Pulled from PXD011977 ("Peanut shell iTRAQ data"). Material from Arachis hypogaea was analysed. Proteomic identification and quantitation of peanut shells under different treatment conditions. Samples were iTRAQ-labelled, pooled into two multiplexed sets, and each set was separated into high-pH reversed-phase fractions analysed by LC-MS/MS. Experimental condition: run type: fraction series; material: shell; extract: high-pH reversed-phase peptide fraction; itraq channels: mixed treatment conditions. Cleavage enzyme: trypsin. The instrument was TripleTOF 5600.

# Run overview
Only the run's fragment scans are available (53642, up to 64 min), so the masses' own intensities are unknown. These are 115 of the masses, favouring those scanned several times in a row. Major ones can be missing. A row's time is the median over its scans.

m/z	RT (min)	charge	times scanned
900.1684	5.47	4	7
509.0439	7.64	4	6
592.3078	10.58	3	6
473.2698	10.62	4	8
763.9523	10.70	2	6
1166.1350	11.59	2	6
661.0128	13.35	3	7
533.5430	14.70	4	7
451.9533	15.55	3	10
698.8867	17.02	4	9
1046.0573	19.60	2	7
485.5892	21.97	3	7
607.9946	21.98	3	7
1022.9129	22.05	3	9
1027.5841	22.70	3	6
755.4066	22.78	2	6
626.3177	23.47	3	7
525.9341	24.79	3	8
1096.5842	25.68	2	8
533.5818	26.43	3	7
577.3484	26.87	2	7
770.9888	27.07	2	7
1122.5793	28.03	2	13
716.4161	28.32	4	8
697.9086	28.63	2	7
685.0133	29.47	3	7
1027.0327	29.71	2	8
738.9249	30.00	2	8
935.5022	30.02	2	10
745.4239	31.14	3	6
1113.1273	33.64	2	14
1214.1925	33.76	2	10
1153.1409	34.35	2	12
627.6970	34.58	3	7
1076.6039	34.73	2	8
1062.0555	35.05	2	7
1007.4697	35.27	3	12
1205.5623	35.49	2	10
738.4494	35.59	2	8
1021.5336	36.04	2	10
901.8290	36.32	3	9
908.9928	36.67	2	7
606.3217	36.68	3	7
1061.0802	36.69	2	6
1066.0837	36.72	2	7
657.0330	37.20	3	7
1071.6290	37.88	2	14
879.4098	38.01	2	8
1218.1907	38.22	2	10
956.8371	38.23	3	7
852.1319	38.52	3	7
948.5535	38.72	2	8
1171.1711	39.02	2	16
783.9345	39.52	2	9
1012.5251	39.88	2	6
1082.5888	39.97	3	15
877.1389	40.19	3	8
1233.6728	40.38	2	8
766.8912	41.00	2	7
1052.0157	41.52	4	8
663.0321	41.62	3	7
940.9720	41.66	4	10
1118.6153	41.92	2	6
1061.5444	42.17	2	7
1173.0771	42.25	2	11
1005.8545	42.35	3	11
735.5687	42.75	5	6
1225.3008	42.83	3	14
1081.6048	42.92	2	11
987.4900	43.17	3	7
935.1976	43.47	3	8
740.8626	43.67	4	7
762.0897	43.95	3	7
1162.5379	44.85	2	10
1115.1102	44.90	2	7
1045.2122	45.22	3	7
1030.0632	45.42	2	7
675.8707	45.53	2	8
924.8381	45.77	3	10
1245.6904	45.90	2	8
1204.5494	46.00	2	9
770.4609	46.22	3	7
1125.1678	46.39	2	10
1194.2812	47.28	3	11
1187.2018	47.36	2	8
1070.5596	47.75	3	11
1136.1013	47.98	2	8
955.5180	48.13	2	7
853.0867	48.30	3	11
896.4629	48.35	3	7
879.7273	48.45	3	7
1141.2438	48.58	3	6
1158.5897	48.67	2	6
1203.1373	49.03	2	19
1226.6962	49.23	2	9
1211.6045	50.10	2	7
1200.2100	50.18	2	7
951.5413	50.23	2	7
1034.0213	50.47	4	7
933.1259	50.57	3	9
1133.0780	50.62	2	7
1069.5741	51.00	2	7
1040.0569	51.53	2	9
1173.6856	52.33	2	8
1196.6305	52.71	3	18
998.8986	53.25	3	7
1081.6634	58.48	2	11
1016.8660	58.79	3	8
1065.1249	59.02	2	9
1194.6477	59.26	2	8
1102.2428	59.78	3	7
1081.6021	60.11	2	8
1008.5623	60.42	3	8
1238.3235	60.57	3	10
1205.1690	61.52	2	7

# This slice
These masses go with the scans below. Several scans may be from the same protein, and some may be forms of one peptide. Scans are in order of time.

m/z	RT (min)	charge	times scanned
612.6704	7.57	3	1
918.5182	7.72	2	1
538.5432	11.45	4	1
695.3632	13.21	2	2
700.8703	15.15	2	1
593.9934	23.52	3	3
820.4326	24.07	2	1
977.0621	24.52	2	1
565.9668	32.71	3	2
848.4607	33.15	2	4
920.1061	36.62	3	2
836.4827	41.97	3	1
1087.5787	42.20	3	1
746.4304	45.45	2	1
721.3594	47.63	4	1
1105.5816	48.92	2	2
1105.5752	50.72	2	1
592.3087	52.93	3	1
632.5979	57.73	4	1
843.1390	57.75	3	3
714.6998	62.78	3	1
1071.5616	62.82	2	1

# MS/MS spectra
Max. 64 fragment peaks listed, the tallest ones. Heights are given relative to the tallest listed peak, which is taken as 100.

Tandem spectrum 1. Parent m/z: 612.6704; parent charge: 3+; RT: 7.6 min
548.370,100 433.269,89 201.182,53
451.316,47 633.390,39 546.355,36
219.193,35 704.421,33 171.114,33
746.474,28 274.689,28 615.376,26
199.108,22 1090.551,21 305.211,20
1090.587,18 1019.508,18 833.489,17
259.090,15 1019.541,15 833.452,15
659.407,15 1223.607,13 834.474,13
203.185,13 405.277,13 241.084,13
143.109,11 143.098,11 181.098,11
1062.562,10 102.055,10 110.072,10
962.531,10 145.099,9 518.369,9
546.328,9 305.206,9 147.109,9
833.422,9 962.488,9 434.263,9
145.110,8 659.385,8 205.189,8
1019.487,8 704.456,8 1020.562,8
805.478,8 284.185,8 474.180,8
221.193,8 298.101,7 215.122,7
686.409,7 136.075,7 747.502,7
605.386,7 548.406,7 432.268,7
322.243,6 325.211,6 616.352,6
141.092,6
Plausible peptides:
- [+304.2054]-QISAEEGAPTPK[+304.2054]	confident
Identified fragments: 548.37 (y2); 433.27 (b1); 451.32 (y1); 633.39 (b3); 546.36 (b2); 704.42 (b4); 171.11 (int. PT-CO); 746.47 (y4); 274.69 (y2++); 615.38 (b3-H2O); 199.11 (int. PT); 1090.55 (b8); 305.21 (cleaved tag); 259.09 (int. EE); 1019.54 (b7); 405.28 (a1); 181.10 (int. PT-H2O); 1062.56 (a8); 102.06 (imm E); 686.41 (b4-H2O); 605.39 (a3); 325.21 (y3++); 616.35 (b3-NH3)

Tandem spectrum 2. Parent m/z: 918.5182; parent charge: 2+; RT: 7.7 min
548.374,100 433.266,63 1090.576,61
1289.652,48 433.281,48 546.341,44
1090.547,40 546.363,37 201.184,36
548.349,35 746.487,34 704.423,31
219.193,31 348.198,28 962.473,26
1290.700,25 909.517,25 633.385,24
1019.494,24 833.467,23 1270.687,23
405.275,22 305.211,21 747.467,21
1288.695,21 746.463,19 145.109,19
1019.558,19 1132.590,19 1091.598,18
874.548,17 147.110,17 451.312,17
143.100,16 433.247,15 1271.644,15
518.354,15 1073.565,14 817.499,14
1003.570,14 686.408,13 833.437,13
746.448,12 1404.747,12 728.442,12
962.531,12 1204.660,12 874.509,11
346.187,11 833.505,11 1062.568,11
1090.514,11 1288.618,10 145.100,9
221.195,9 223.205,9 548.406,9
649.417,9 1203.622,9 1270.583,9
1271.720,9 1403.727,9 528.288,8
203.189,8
The same neutral mass as scan 1, at another charge and at about the same time. The peaks in common include that scan's b1, b2, b3, b4, y1, y2 and y4.
Plausible peptides:
- [+304.2054]-QISAEEGAPTPK[+304.2054]	confident
Identified fragments: 548.37 (y2); 433.27 (b1); 1090.58 (b8); 546.36 (b2); 704.42 (b4); 1290.70 (y10); 909.52 (precursor-H2O++); 633.39 (b3); 833.47 (b5); 405.28 (a1); 305.21 (cleaved tag); 746.46 (y4); 451.31 (y1); 1271.64 (b10-NH3); 518.35 (a2); 817.50 (y5); 1003.57 (y7); 686.41 (b4-H2O); 1062.57 (a8); 649.42 (y3)

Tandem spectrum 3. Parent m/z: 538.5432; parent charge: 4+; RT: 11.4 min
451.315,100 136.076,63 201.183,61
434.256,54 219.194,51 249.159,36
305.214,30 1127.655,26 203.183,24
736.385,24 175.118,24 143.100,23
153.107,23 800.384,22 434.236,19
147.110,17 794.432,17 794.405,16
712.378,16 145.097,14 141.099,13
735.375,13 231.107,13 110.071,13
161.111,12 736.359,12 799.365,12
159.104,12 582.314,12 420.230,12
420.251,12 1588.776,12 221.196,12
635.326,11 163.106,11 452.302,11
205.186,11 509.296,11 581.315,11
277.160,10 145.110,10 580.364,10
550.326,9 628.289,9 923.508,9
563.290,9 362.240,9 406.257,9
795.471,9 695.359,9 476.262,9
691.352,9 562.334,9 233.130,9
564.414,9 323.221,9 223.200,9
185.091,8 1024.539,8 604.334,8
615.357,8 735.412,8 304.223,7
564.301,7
Plausible peptides:
- [+304.2054]-EFNK[+304.2054]TEDDLK[+304.2054]	confident
Identified fragments: 451.32 (y1); 434.26 (b1); 1127.66 (b4); 794.41 (b8++); 581.32 (b2); 923.51 (y5); 406.26 (a1); 695.36 (b3); 1024.54 (y6)

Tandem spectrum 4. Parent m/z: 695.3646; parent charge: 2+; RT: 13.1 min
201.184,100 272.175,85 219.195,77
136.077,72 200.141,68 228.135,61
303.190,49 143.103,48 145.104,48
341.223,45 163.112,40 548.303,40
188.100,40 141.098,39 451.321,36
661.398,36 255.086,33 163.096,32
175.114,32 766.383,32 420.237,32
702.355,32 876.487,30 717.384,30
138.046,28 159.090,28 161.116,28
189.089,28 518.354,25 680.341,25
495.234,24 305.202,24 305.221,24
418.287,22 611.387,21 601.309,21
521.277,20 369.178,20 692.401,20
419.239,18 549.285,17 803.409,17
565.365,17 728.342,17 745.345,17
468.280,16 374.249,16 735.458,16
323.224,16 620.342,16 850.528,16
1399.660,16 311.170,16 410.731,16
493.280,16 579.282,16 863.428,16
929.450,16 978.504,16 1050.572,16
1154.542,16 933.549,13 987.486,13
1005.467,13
Plausible peptides: none found

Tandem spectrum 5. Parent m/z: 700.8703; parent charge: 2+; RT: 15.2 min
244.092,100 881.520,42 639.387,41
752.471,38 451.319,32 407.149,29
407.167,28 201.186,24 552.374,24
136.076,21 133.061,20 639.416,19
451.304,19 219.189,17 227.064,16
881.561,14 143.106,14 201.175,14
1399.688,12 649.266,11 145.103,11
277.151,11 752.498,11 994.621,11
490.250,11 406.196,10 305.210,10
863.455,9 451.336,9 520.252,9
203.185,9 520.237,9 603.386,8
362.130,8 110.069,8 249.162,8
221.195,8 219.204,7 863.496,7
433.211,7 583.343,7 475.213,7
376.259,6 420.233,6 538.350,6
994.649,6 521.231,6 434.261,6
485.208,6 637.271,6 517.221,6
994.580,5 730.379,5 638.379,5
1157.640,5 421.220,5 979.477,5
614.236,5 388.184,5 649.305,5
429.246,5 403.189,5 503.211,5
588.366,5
Plausible peptides:
- DQYLEISTK[+304.2054]	confident
Identified fragments: 244.09 (b2); 881.52 (y5); 639.39 (y3); 752.47 (y4); 451.32 (y1); 407.15 (b3); 552.37 (y2); 136.08 (imm Y); 227.06 (b2-NH3); 277.15 (int. YL); 994.62 (y6); 406.20 (int. YLE); 305.21 (cleaved tag); 520.24 (b4); 863.50 (y5-H2O); 388.18 (int. YLE-H2O); 503.21 (b4-NH3)

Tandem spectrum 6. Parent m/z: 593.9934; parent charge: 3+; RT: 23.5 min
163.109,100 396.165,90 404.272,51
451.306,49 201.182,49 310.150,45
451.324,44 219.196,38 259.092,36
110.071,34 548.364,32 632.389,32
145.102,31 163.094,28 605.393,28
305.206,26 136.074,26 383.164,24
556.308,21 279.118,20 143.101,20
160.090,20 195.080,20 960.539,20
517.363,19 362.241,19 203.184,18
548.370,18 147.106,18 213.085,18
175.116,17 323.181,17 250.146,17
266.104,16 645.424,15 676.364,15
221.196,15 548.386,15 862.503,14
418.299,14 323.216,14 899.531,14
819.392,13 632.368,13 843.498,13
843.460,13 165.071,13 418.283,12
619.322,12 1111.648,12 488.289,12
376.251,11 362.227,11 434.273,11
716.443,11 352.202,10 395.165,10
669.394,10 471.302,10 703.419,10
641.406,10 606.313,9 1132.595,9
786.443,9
Plausible peptides:
- [+304.2054]-GHGIPDLNLAIAER	probable
Identified fragments: 110.07 (imm H); 556.31 (b3); 362.24 (b1); 175.12 (y1); 250.15 (b2++); 899.53 (y8); 632.37 (y12-H2O++); 488.29 (y4); 669.39 (b4); 471.30 (a2); 703.42 (b11++); 786.44 (y7)

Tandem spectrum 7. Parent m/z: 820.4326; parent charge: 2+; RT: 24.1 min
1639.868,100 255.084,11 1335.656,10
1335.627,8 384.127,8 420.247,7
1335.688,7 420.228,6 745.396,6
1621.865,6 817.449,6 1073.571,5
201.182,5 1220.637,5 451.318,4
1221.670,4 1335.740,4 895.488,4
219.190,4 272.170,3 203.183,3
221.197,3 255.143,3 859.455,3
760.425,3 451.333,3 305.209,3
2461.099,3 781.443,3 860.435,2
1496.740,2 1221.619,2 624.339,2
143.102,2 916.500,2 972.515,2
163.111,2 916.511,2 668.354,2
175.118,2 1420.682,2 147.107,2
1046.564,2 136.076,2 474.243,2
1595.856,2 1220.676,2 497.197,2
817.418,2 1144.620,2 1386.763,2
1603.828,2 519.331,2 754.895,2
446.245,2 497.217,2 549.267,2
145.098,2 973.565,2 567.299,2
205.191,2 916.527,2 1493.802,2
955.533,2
Plausible peptides:
- [+304.2054]-DFTLNPVNYPR	confident
Identified fragments: 1639.87 (precursor); 420.25 (b1); 745.40 (y6); 1073.57 (y9); 1220.64 (y10); 895.49 (b5); 272.17 (y2); 255.14 (y2-NH3); 859.46 (y7); 305.21 (cleaved tag); 781.44 (b4); 972.52 (y8); 668.35 (b3); 175.12 (y1); 136.08 (imm Y); 567.30 (b2)

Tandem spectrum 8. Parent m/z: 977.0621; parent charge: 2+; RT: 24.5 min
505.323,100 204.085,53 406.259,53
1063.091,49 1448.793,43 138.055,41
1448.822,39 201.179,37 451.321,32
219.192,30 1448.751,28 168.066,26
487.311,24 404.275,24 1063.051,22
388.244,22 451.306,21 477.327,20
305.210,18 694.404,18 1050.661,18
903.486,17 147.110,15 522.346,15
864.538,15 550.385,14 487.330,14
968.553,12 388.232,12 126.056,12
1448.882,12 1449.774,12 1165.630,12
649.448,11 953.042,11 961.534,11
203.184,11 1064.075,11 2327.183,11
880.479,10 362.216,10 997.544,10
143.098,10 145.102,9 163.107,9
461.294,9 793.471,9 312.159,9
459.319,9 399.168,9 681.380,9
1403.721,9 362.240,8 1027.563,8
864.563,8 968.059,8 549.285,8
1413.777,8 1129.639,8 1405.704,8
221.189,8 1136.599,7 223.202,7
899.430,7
Plausible peptides:
- [+304.2054]-TVPWN[+0.9840]SVSGAVVK[+304.2054]	probable
Identified fragments: 505.32 (b2); 406.26 (b1); 1448.79 (y11); 451.32 (y1); 487.31 (b2-H2O); 477.33 (a2); 305.21 (cleaved tag); 1050.66 (y8); 903.49 (b5); 864.54 (y6); 550.39 (y2); 968.55 (precursor-NH3++); 649.45 (y3); 1403.72 (b11); 968.06 (precursor-H2O++)

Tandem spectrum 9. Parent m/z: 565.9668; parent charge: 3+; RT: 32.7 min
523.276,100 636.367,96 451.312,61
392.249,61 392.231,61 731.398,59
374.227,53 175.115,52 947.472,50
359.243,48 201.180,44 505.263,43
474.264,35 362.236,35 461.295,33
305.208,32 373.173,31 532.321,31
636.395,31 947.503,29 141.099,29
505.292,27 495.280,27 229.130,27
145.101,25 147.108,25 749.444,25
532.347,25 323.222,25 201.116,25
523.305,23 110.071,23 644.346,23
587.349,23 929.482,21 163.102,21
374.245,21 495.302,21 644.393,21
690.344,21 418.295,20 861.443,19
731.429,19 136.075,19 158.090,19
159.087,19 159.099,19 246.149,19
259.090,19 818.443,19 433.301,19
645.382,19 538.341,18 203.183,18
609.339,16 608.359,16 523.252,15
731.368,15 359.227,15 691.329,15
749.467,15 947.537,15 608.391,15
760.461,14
Plausible peptides:
- [+304.2054]-SMLLSESGIDLAR	confident
Identified fragments: 523.28 (b2); 636.37 (b3); 392.25 (b1); 731.40 (y7); 175.12 (y1); 947.47 (y9); 359.24 (y3); 505.26 (b2-H2O); 474.26 (y4); 305.21 (cleaved tag); 947.50 (b6-H2O); 495.28 (a2); 229.13 (y2-NH3); 749.44 (b4); 644.35 (y12-NH3++); 587.35 (y5); 929.48 (y9-H2O); 731.43 (b4-H2O); 158.09 (y1-NH3); 608.36 (a3)

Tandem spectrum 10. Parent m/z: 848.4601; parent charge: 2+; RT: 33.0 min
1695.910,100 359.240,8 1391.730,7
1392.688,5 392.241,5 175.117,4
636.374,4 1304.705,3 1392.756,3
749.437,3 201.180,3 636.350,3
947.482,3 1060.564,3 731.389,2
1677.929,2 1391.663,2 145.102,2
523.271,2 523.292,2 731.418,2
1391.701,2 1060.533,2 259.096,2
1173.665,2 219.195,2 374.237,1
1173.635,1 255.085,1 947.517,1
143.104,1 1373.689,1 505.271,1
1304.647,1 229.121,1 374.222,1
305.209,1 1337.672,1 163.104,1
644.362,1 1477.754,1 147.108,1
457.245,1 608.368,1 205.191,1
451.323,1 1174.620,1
The same neutral mass as scan 9, at another charge and at about the same time. Shared peaks include that scan's b1, b3, y1, y3 and y9.
Plausible peptides:
- [+304.2054]-SMLLSESGIDLAR	confident
Identified fragments: 359.24 (y3); 392.24 (b1); 175.12 (y1); 636.37 (b3); 1304.71 (y12); 947.48 (y9); 1060.56 (y10); 523.29 (b2); 731.42 (y7); 1173.64 (y11); 947.52 (b6-H2O); 505.27 (b2-H2O); 1337.67 (b10); 644.36 (y6); 457.25 (y4-NH3); 608.37 (a3)

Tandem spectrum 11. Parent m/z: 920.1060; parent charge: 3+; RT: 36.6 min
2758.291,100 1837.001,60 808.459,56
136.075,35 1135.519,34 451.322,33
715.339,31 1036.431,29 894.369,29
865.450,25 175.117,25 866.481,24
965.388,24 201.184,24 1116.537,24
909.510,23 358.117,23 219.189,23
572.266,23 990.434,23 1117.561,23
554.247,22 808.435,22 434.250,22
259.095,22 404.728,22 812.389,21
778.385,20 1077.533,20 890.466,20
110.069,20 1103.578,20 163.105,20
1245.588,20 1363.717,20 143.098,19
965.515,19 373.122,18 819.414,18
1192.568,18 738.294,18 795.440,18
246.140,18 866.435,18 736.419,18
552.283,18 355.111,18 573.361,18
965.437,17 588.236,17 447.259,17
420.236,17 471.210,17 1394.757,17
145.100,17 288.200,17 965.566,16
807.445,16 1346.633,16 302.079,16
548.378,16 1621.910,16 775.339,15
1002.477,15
Plausible peptides:
- [+304.2054]-EGEAQGNLFLDDDELPEMK[+304.2054]	probable
Identified fragments: 808.46 (y4); 451.32 (y1); 434.25 (b1); 404.73 (y4++); 1103.58 (b8); 1363.72 (b10); 819.41 (b5)

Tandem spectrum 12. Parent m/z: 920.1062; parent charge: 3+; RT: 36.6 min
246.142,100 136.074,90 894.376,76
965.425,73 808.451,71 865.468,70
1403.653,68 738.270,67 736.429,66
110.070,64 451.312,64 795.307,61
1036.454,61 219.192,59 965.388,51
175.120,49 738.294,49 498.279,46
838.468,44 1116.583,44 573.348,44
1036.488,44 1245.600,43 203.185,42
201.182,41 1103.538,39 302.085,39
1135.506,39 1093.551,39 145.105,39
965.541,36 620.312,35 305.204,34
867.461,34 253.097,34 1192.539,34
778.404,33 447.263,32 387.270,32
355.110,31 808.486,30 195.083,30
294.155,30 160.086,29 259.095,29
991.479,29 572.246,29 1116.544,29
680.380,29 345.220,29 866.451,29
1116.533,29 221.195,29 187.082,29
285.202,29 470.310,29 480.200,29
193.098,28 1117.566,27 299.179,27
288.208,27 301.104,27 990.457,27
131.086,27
Plausible peptides:
- [+304.2054]-EGEAQGNLFLDDDELPEMK[+304.2054]	possible
Identified fragments: 808.45 (y4); 451.31 (y1); 620.31 (b3)

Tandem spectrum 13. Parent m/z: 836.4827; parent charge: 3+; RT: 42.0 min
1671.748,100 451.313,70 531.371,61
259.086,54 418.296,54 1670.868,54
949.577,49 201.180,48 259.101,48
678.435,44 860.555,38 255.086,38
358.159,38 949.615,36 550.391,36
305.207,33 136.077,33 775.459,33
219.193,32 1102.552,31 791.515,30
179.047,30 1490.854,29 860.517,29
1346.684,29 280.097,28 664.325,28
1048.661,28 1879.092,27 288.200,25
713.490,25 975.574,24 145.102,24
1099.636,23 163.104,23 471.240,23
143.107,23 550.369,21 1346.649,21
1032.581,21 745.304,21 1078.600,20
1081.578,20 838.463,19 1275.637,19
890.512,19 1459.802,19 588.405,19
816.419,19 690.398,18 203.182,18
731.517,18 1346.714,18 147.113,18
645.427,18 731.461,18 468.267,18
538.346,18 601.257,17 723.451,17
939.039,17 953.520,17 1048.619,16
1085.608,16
Plausible peptides:
- [+304.2054]-LISIEN[+0.9840]GADGALVGTLQVK[+304.2054]	confident
Identified fragments: 451.31 (y1); 531.37 (b2); 418.30 (b1); 678.44 (y3); 860.56 (b5); 358.16 (int. IEN[+0.9840]); 949.62 (y6); 550.39 (y2); 791.52 (y4); 1048.66 (y7); 713.49 (b4-H2O); 975.57 (b6); 1032.58 (b7); 1459.80 (b12); 1346.71 (b11); 1085.61 (b8-H2O)

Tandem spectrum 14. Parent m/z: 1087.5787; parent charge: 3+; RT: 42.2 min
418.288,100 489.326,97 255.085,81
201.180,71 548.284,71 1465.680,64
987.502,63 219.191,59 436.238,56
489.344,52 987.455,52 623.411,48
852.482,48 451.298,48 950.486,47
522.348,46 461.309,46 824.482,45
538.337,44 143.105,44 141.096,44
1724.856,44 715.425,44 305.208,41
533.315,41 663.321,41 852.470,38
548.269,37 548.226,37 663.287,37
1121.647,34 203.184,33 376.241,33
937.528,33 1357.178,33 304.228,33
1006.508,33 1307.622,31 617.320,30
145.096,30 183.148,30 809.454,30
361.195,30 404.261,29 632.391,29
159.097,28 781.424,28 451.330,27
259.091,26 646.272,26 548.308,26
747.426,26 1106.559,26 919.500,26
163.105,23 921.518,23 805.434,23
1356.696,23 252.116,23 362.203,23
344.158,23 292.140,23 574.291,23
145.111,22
Plausible peptides: unidentified

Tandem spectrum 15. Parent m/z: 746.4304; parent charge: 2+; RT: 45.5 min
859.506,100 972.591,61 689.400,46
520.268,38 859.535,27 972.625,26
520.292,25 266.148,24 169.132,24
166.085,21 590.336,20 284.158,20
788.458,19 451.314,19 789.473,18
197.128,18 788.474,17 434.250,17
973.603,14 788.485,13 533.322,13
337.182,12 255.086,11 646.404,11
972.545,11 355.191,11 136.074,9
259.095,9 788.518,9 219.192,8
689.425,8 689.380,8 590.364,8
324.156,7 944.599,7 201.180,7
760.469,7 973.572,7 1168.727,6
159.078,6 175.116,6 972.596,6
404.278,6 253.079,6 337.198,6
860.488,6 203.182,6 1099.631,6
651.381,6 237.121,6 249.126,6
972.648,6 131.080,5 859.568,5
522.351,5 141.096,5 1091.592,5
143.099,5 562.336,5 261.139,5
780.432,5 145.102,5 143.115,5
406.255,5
Plausible peptides:
- [+304.2054]-EVGVVAIPVSAF	confident
Identified fragments: 859.51 (b6); 520.27 (y5); 266.15 (int. PVS-H2O); 166.09 (y1); 590.34 (b3); 284.16 (int. PVS); 434.25 (b1); 788.49 (b5); 533.32 (b2); 689.43 (b4); 324.16 (y3); 944.60 (a7); 1168.73 (b9); 972.60 (b7); 237.12 (y2); 562.34 (a3); 406.26 (a1)

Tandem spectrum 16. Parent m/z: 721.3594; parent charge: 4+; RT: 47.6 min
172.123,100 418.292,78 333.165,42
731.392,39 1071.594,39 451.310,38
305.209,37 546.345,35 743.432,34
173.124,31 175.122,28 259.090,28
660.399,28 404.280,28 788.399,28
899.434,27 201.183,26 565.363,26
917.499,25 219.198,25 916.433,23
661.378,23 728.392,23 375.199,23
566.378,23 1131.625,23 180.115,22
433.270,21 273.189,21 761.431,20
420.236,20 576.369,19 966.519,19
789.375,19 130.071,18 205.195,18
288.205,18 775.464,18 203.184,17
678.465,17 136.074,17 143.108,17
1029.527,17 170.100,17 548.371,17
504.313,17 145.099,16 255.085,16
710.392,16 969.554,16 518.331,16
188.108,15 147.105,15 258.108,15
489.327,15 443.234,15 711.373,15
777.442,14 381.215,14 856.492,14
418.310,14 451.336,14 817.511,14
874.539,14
Plausible peptides:
- [+304.2054]-QAHSFLTFANSTPMQWATAEALR	probable
Identified fragments: 731.39 (y7); 1071.59 (b7-H2O); 175.12 (y1); 917.50 (y8); 728.39 (b4); 433.27 (b1); 288.21 (y2); 504.31 (b2); 710.39 (b4-H2O); 711.37 (b10++)

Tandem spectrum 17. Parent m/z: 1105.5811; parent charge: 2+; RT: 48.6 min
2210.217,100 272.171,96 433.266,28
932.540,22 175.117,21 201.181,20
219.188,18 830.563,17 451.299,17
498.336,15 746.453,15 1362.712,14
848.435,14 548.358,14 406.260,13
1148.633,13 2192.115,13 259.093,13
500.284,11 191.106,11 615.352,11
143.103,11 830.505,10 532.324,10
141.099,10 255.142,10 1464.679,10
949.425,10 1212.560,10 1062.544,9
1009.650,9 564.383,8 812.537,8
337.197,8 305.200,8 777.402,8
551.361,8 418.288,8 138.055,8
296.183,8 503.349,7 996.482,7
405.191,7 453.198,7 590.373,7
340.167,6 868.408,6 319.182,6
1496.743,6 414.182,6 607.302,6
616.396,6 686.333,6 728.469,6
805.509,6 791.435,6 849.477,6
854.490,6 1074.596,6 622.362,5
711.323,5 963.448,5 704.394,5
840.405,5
Plausible peptides:
- [+304.2054]-QVTIWTDVDGVFSADPR	confident
Identified fragments: 272.17 (y2); 433.27 (b1); 932.54 (b5); 175.12 (y1); 1362.71 (b9); 848.44 (y8); 1148.63 (b7); 500.28 (int. VTIW); 255.14 (y2-NH3); 1464.68 (y13); 728.47 (b4-H2O); 963.45 (y9)

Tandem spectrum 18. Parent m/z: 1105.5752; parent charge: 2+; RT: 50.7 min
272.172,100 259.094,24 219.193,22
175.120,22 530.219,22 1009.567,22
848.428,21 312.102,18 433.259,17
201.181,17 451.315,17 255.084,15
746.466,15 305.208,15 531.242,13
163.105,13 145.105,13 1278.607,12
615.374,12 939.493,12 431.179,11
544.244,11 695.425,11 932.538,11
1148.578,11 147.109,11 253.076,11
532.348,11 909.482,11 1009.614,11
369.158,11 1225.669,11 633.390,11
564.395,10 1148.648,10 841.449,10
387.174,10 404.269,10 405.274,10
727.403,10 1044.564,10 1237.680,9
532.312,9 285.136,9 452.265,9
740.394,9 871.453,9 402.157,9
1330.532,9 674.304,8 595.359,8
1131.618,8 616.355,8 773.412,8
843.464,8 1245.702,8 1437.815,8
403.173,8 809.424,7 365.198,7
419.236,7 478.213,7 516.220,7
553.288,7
The same precursor as scan 17, but 2 min later. Recurring here: scan 17's b5, b7, y1, y2 and y8.
Plausible peptides:
- [+304.2054]-QVTIWTDVDGVFSADPR	confident
Identified fragments: 272.17 (y2); 175.12 (y1); 848.43 (y8); 746.47 (b4); 1278.61 (y12); 615.37 (b3-H2O); 431.18 (int. TDVD); 932.54 (b5); 532.35 (b2); 633.39 (b3); 1148.65 (b7); 405.27 (a1); 1131.62 (b7-NH3); 616.36 (b3-NH3)

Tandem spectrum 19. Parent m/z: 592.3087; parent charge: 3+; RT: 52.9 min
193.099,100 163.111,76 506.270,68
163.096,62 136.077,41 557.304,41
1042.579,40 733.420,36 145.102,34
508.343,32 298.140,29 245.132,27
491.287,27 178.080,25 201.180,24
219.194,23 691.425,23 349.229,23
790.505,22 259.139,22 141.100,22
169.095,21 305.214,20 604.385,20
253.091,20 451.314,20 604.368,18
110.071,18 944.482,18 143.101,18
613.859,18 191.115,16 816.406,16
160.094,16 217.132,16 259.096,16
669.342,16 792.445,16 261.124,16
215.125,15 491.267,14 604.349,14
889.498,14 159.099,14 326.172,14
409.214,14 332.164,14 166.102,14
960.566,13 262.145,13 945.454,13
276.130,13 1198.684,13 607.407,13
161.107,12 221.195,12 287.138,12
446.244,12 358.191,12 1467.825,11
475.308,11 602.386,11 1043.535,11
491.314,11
Plausible peptides:
- [+304.2054]-WIQVGAFYPFSR	confident
Identified fragments: 506.27 (y4); 136.08 (imm Y); 491.29 (b1); 604.37 (b2); 816.41 (y6); 669.34 (y5); 326.17 (y5-H2O++); 409.21 (y3); 262.15 (y2); 1043.54 (y9)

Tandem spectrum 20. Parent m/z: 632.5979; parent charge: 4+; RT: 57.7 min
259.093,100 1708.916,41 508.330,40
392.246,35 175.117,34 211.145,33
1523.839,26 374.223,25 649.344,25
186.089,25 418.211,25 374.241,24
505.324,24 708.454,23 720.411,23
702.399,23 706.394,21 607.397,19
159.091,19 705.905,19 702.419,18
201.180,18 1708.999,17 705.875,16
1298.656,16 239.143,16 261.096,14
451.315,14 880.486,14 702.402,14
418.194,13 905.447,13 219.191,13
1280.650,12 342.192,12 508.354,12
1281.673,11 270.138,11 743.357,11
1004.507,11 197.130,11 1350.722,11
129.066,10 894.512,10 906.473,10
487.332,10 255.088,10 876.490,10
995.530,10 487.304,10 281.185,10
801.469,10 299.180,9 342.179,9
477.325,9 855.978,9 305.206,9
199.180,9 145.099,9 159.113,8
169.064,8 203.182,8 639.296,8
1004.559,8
Plausible peptides:
- [+304.2054]-SLQSVGQIIGEVLRPLDNER	confident
Identified fragments: 1708.92 (y15); 392.25 (b1); 175.12 (y1); 1523.84 (y13); 649.34 (y11++); 505.32 (b2); 720.41 (b4); 705.88 (y12++); 702.40 (b4-H2O); 418.19 (y3); 1280.65 (y11-NH3); 743.36 (y6); 876.49 (b6); 995.53 (y8-NH3); 801.47 (b5-H2O); 477.33 (a2); 1004.56 (b7)

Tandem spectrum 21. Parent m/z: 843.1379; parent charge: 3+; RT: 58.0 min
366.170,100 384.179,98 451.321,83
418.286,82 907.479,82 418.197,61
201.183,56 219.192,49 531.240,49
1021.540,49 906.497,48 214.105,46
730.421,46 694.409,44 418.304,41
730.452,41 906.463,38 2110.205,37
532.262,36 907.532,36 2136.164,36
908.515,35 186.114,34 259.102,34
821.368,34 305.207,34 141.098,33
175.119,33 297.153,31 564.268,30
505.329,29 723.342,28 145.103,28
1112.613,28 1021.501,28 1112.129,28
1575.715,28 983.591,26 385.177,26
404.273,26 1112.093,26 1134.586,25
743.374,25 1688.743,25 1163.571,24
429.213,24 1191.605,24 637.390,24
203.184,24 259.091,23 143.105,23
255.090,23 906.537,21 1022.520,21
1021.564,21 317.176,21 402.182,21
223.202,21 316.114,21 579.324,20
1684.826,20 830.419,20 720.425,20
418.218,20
Same neutral mass as scan 20, in a different charge state and at about the same time. The peaks in common include that scan's b2, b4, y1, y3 and y6.
Plausible peptides:
- [+304.2054]-SLQSVGQIIGEVLRPLDNER	probable
Identified fragments: 418.20 (y3); 2110.21 (b17); 2136.16 (y19); 175.12 (y1); 505.33 (b2); 1112.61 (b18++); 743.37 (y6); 720.43 (b4)

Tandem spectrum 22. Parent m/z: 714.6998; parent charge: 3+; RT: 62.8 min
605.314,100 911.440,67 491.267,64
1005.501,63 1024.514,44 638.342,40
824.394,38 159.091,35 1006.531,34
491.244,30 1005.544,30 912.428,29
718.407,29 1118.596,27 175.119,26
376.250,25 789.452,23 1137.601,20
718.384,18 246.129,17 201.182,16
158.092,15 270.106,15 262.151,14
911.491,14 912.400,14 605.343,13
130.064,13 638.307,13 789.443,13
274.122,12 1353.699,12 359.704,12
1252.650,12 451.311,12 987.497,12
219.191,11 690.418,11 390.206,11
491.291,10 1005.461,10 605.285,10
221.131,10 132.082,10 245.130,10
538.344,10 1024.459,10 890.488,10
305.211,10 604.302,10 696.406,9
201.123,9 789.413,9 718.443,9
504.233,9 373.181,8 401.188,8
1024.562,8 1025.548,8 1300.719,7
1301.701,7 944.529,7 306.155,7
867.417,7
Plausible peptides:
- [+304.2054]-ADNLATDILSWFTQSR	confident
Identified fragments: 605.31 (b3); 911.44 (y7); 491.27 (b2); 1005.50 (b7); 1024.51 (y8); 824.39 (y6); 159.09 (imm W); 718.41 (b4); 1118.60 (b8); 175.12 (y1); 376.25 (b1); 1137.60 (y9); 246.13 (y4++); 158.09 (y1-NH3); 262.15 (y2); 789.44 (b5); 1353.70 (y11); 1252.65 (y10); 987.50 (b7-H2O); 390.21 (y3); 890.49 (b6); 305.21 (cleaved tag); 201.12 (int. LS); 373.18 (y3-NH3); 1300.72 (b10-H2O); 1301.70 (b10-NH3)

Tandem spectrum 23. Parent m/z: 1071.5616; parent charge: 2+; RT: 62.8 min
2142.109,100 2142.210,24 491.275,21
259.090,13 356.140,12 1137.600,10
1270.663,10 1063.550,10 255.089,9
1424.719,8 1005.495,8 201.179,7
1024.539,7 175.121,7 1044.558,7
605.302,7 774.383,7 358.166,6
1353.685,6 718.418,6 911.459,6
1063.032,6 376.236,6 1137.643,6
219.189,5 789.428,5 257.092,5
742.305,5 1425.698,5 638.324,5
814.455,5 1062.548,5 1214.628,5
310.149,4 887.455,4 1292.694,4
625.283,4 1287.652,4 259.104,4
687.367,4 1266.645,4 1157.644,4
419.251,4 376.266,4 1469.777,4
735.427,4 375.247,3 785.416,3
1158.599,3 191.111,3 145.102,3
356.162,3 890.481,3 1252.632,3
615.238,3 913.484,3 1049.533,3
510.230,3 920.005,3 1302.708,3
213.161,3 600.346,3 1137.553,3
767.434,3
The same neutral mass as scan 22, in a different charge state and at about the same time. Shared peaks include scan 22's b2, b5, b6, b7, y1, y9, y10 and y11.
Plausible peptides:
- [+304.2054]-ADNLATDILSWFTQSR	confident
Identified fragments: 2142.11 (precursor); 491.28 (b2); 1137.60 (y9); 1424.72 (y12); 1005.50 (b7); 1024.54 (y8); 175.12 (y1); 1353.69 (y11); 1063.03 (precursor-NH3++); 789.43 (b5); 638.32 (y5); 1062.55 (precursor-H2O++); 890.48 (b6); 1252.63 (y10)

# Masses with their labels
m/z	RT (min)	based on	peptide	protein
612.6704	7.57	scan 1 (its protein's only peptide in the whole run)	[+304.2054]-QISAEEGAPTPK[+304.2054]	SHSP domain-containing protein (A0A444YEY7) (rests on one peptide)
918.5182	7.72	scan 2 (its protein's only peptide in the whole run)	[+304.2054]-QISAEEGAPTPK[+304.2054]	SHSP domain-containing protein (A0A444YEY7) (rests on one peptide)
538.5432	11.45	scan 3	[+304.2054]-EFNK[+304.2054]TEDDLK[+304.2054]	AAA+ ATPase domain-containing protein (A0A445CK35)
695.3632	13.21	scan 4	unknown	-
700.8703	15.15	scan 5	DQYLEISTK[+304.2054]	alpha-D-xyloside xylohydrolase (A0A6B9VD99)
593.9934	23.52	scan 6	[+304.2054]-GHGIPDLNLAIAER	Aminotransferase class I/classII large domain-containing protein (A0A445BT26)
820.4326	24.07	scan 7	[+304.2054]-DFTLNPVNYPR	alpha-D-xyloside xylohydrolase (A0A6B9VD99)
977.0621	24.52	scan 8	[+304.2054]-TVPWN[+0.9840]SVSGAVVK[+304.2054]	Legume lectin domain-containing protein (A0A445BCS4)
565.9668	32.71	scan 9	[+304.2054]-SMLLSESGIDLAR	ACT domain-containing protein (A0A445AAT5)
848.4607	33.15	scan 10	[+304.2054]-SMLLSESGIDLAR	ACT domain-containing protein (A0A445AAT5)
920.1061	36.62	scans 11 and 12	[+304.2054]-EGEAQGNLFLDDDELPEMK[+304.2054]	alpha-D-xyloside xylohydrolase (A0A6B9VD99)
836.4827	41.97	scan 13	[+304.2054]-LISIEN[+0.9840]GADGALVGTLQVK[+304.2054]	alpha-D-xyloside xylohydrolase (A0A6B9VD99)
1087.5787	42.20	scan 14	unknown	-
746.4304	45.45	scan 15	[+304.2054]-EVGVVAIPVSAF	Aminotransferase class I/classII large domain-containing protein (A0A445BT26)
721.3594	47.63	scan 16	[+304.2054]-QAHSFLTFANSTPMQWATAEALR	Aminotransferase class I/classII large domain-containing protein (A0A445BT26)
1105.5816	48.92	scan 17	[+304.2054]-QVTIWTDVDGVFSADPR	ACT domain-containing protein (A0A445AAT5)
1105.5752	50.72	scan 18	[+304.2054]-QVTIWTDVDGVFSADPR	ACT domain-containing protein (A0A445AAT5)
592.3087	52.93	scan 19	[+304.2054]-WIQVGAFYPFSR	a variant or close relative of alpha-D-xyloside xylohydrolase (A0A6B9VD99)
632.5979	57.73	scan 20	[+304.2054]-SLQSVGQIIGEVLRPLDNER	AAA+ ATPase domain-containing protein (A0A445CK35)
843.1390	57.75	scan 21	[+304.2054]-SLQSVGQIIGEVLRPLDNER	AAA+ ATPase domain-containing protein (A0A445CK35)
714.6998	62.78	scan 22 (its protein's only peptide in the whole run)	[+304.2054]-ADNLATDILSWFTQSR	Pre-rRNA-processing protein TSR2 homolog (A0A445BKL6) (rests on one peptide)
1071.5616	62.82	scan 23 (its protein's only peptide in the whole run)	[+304.2054]-ADNLATDILSWFTQSR	Pre-rRNA-processing protein TSR2 homolog (A0A445BKL6) (rests on one peptide)

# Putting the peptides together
- Scans 3, 20 and 21: 2 peptides of AAA+ ATPase domain-containing protein (Ahy_A06g026310, A0A445CK35). These scans cover residues 44-73 of its 408 residues.
- Scans 5, 7, 11, 13 and 19: 5 peptides of alpha-D-xyloside xylohydrolase (DS421_19g671600, A0A6B9VD99) or of its close relatives. Scan 12 may belong here too.
- Scans 6, 15 and 16: 3 peptides of Aminotransferase class I/classII large domain-containing protein (Ahy_A08g038286, A0A445BT26). These scans cover residues 130-143, 323-345 and 407-418 of its 453 residues.
- Scans 9, 10, 17 and 18: 2 peptides of ACT domain-containing protein (Ahy_B03g068763, A0A445AAT5). These scans cover residues 323-339 and 617-629 of its 932 residues.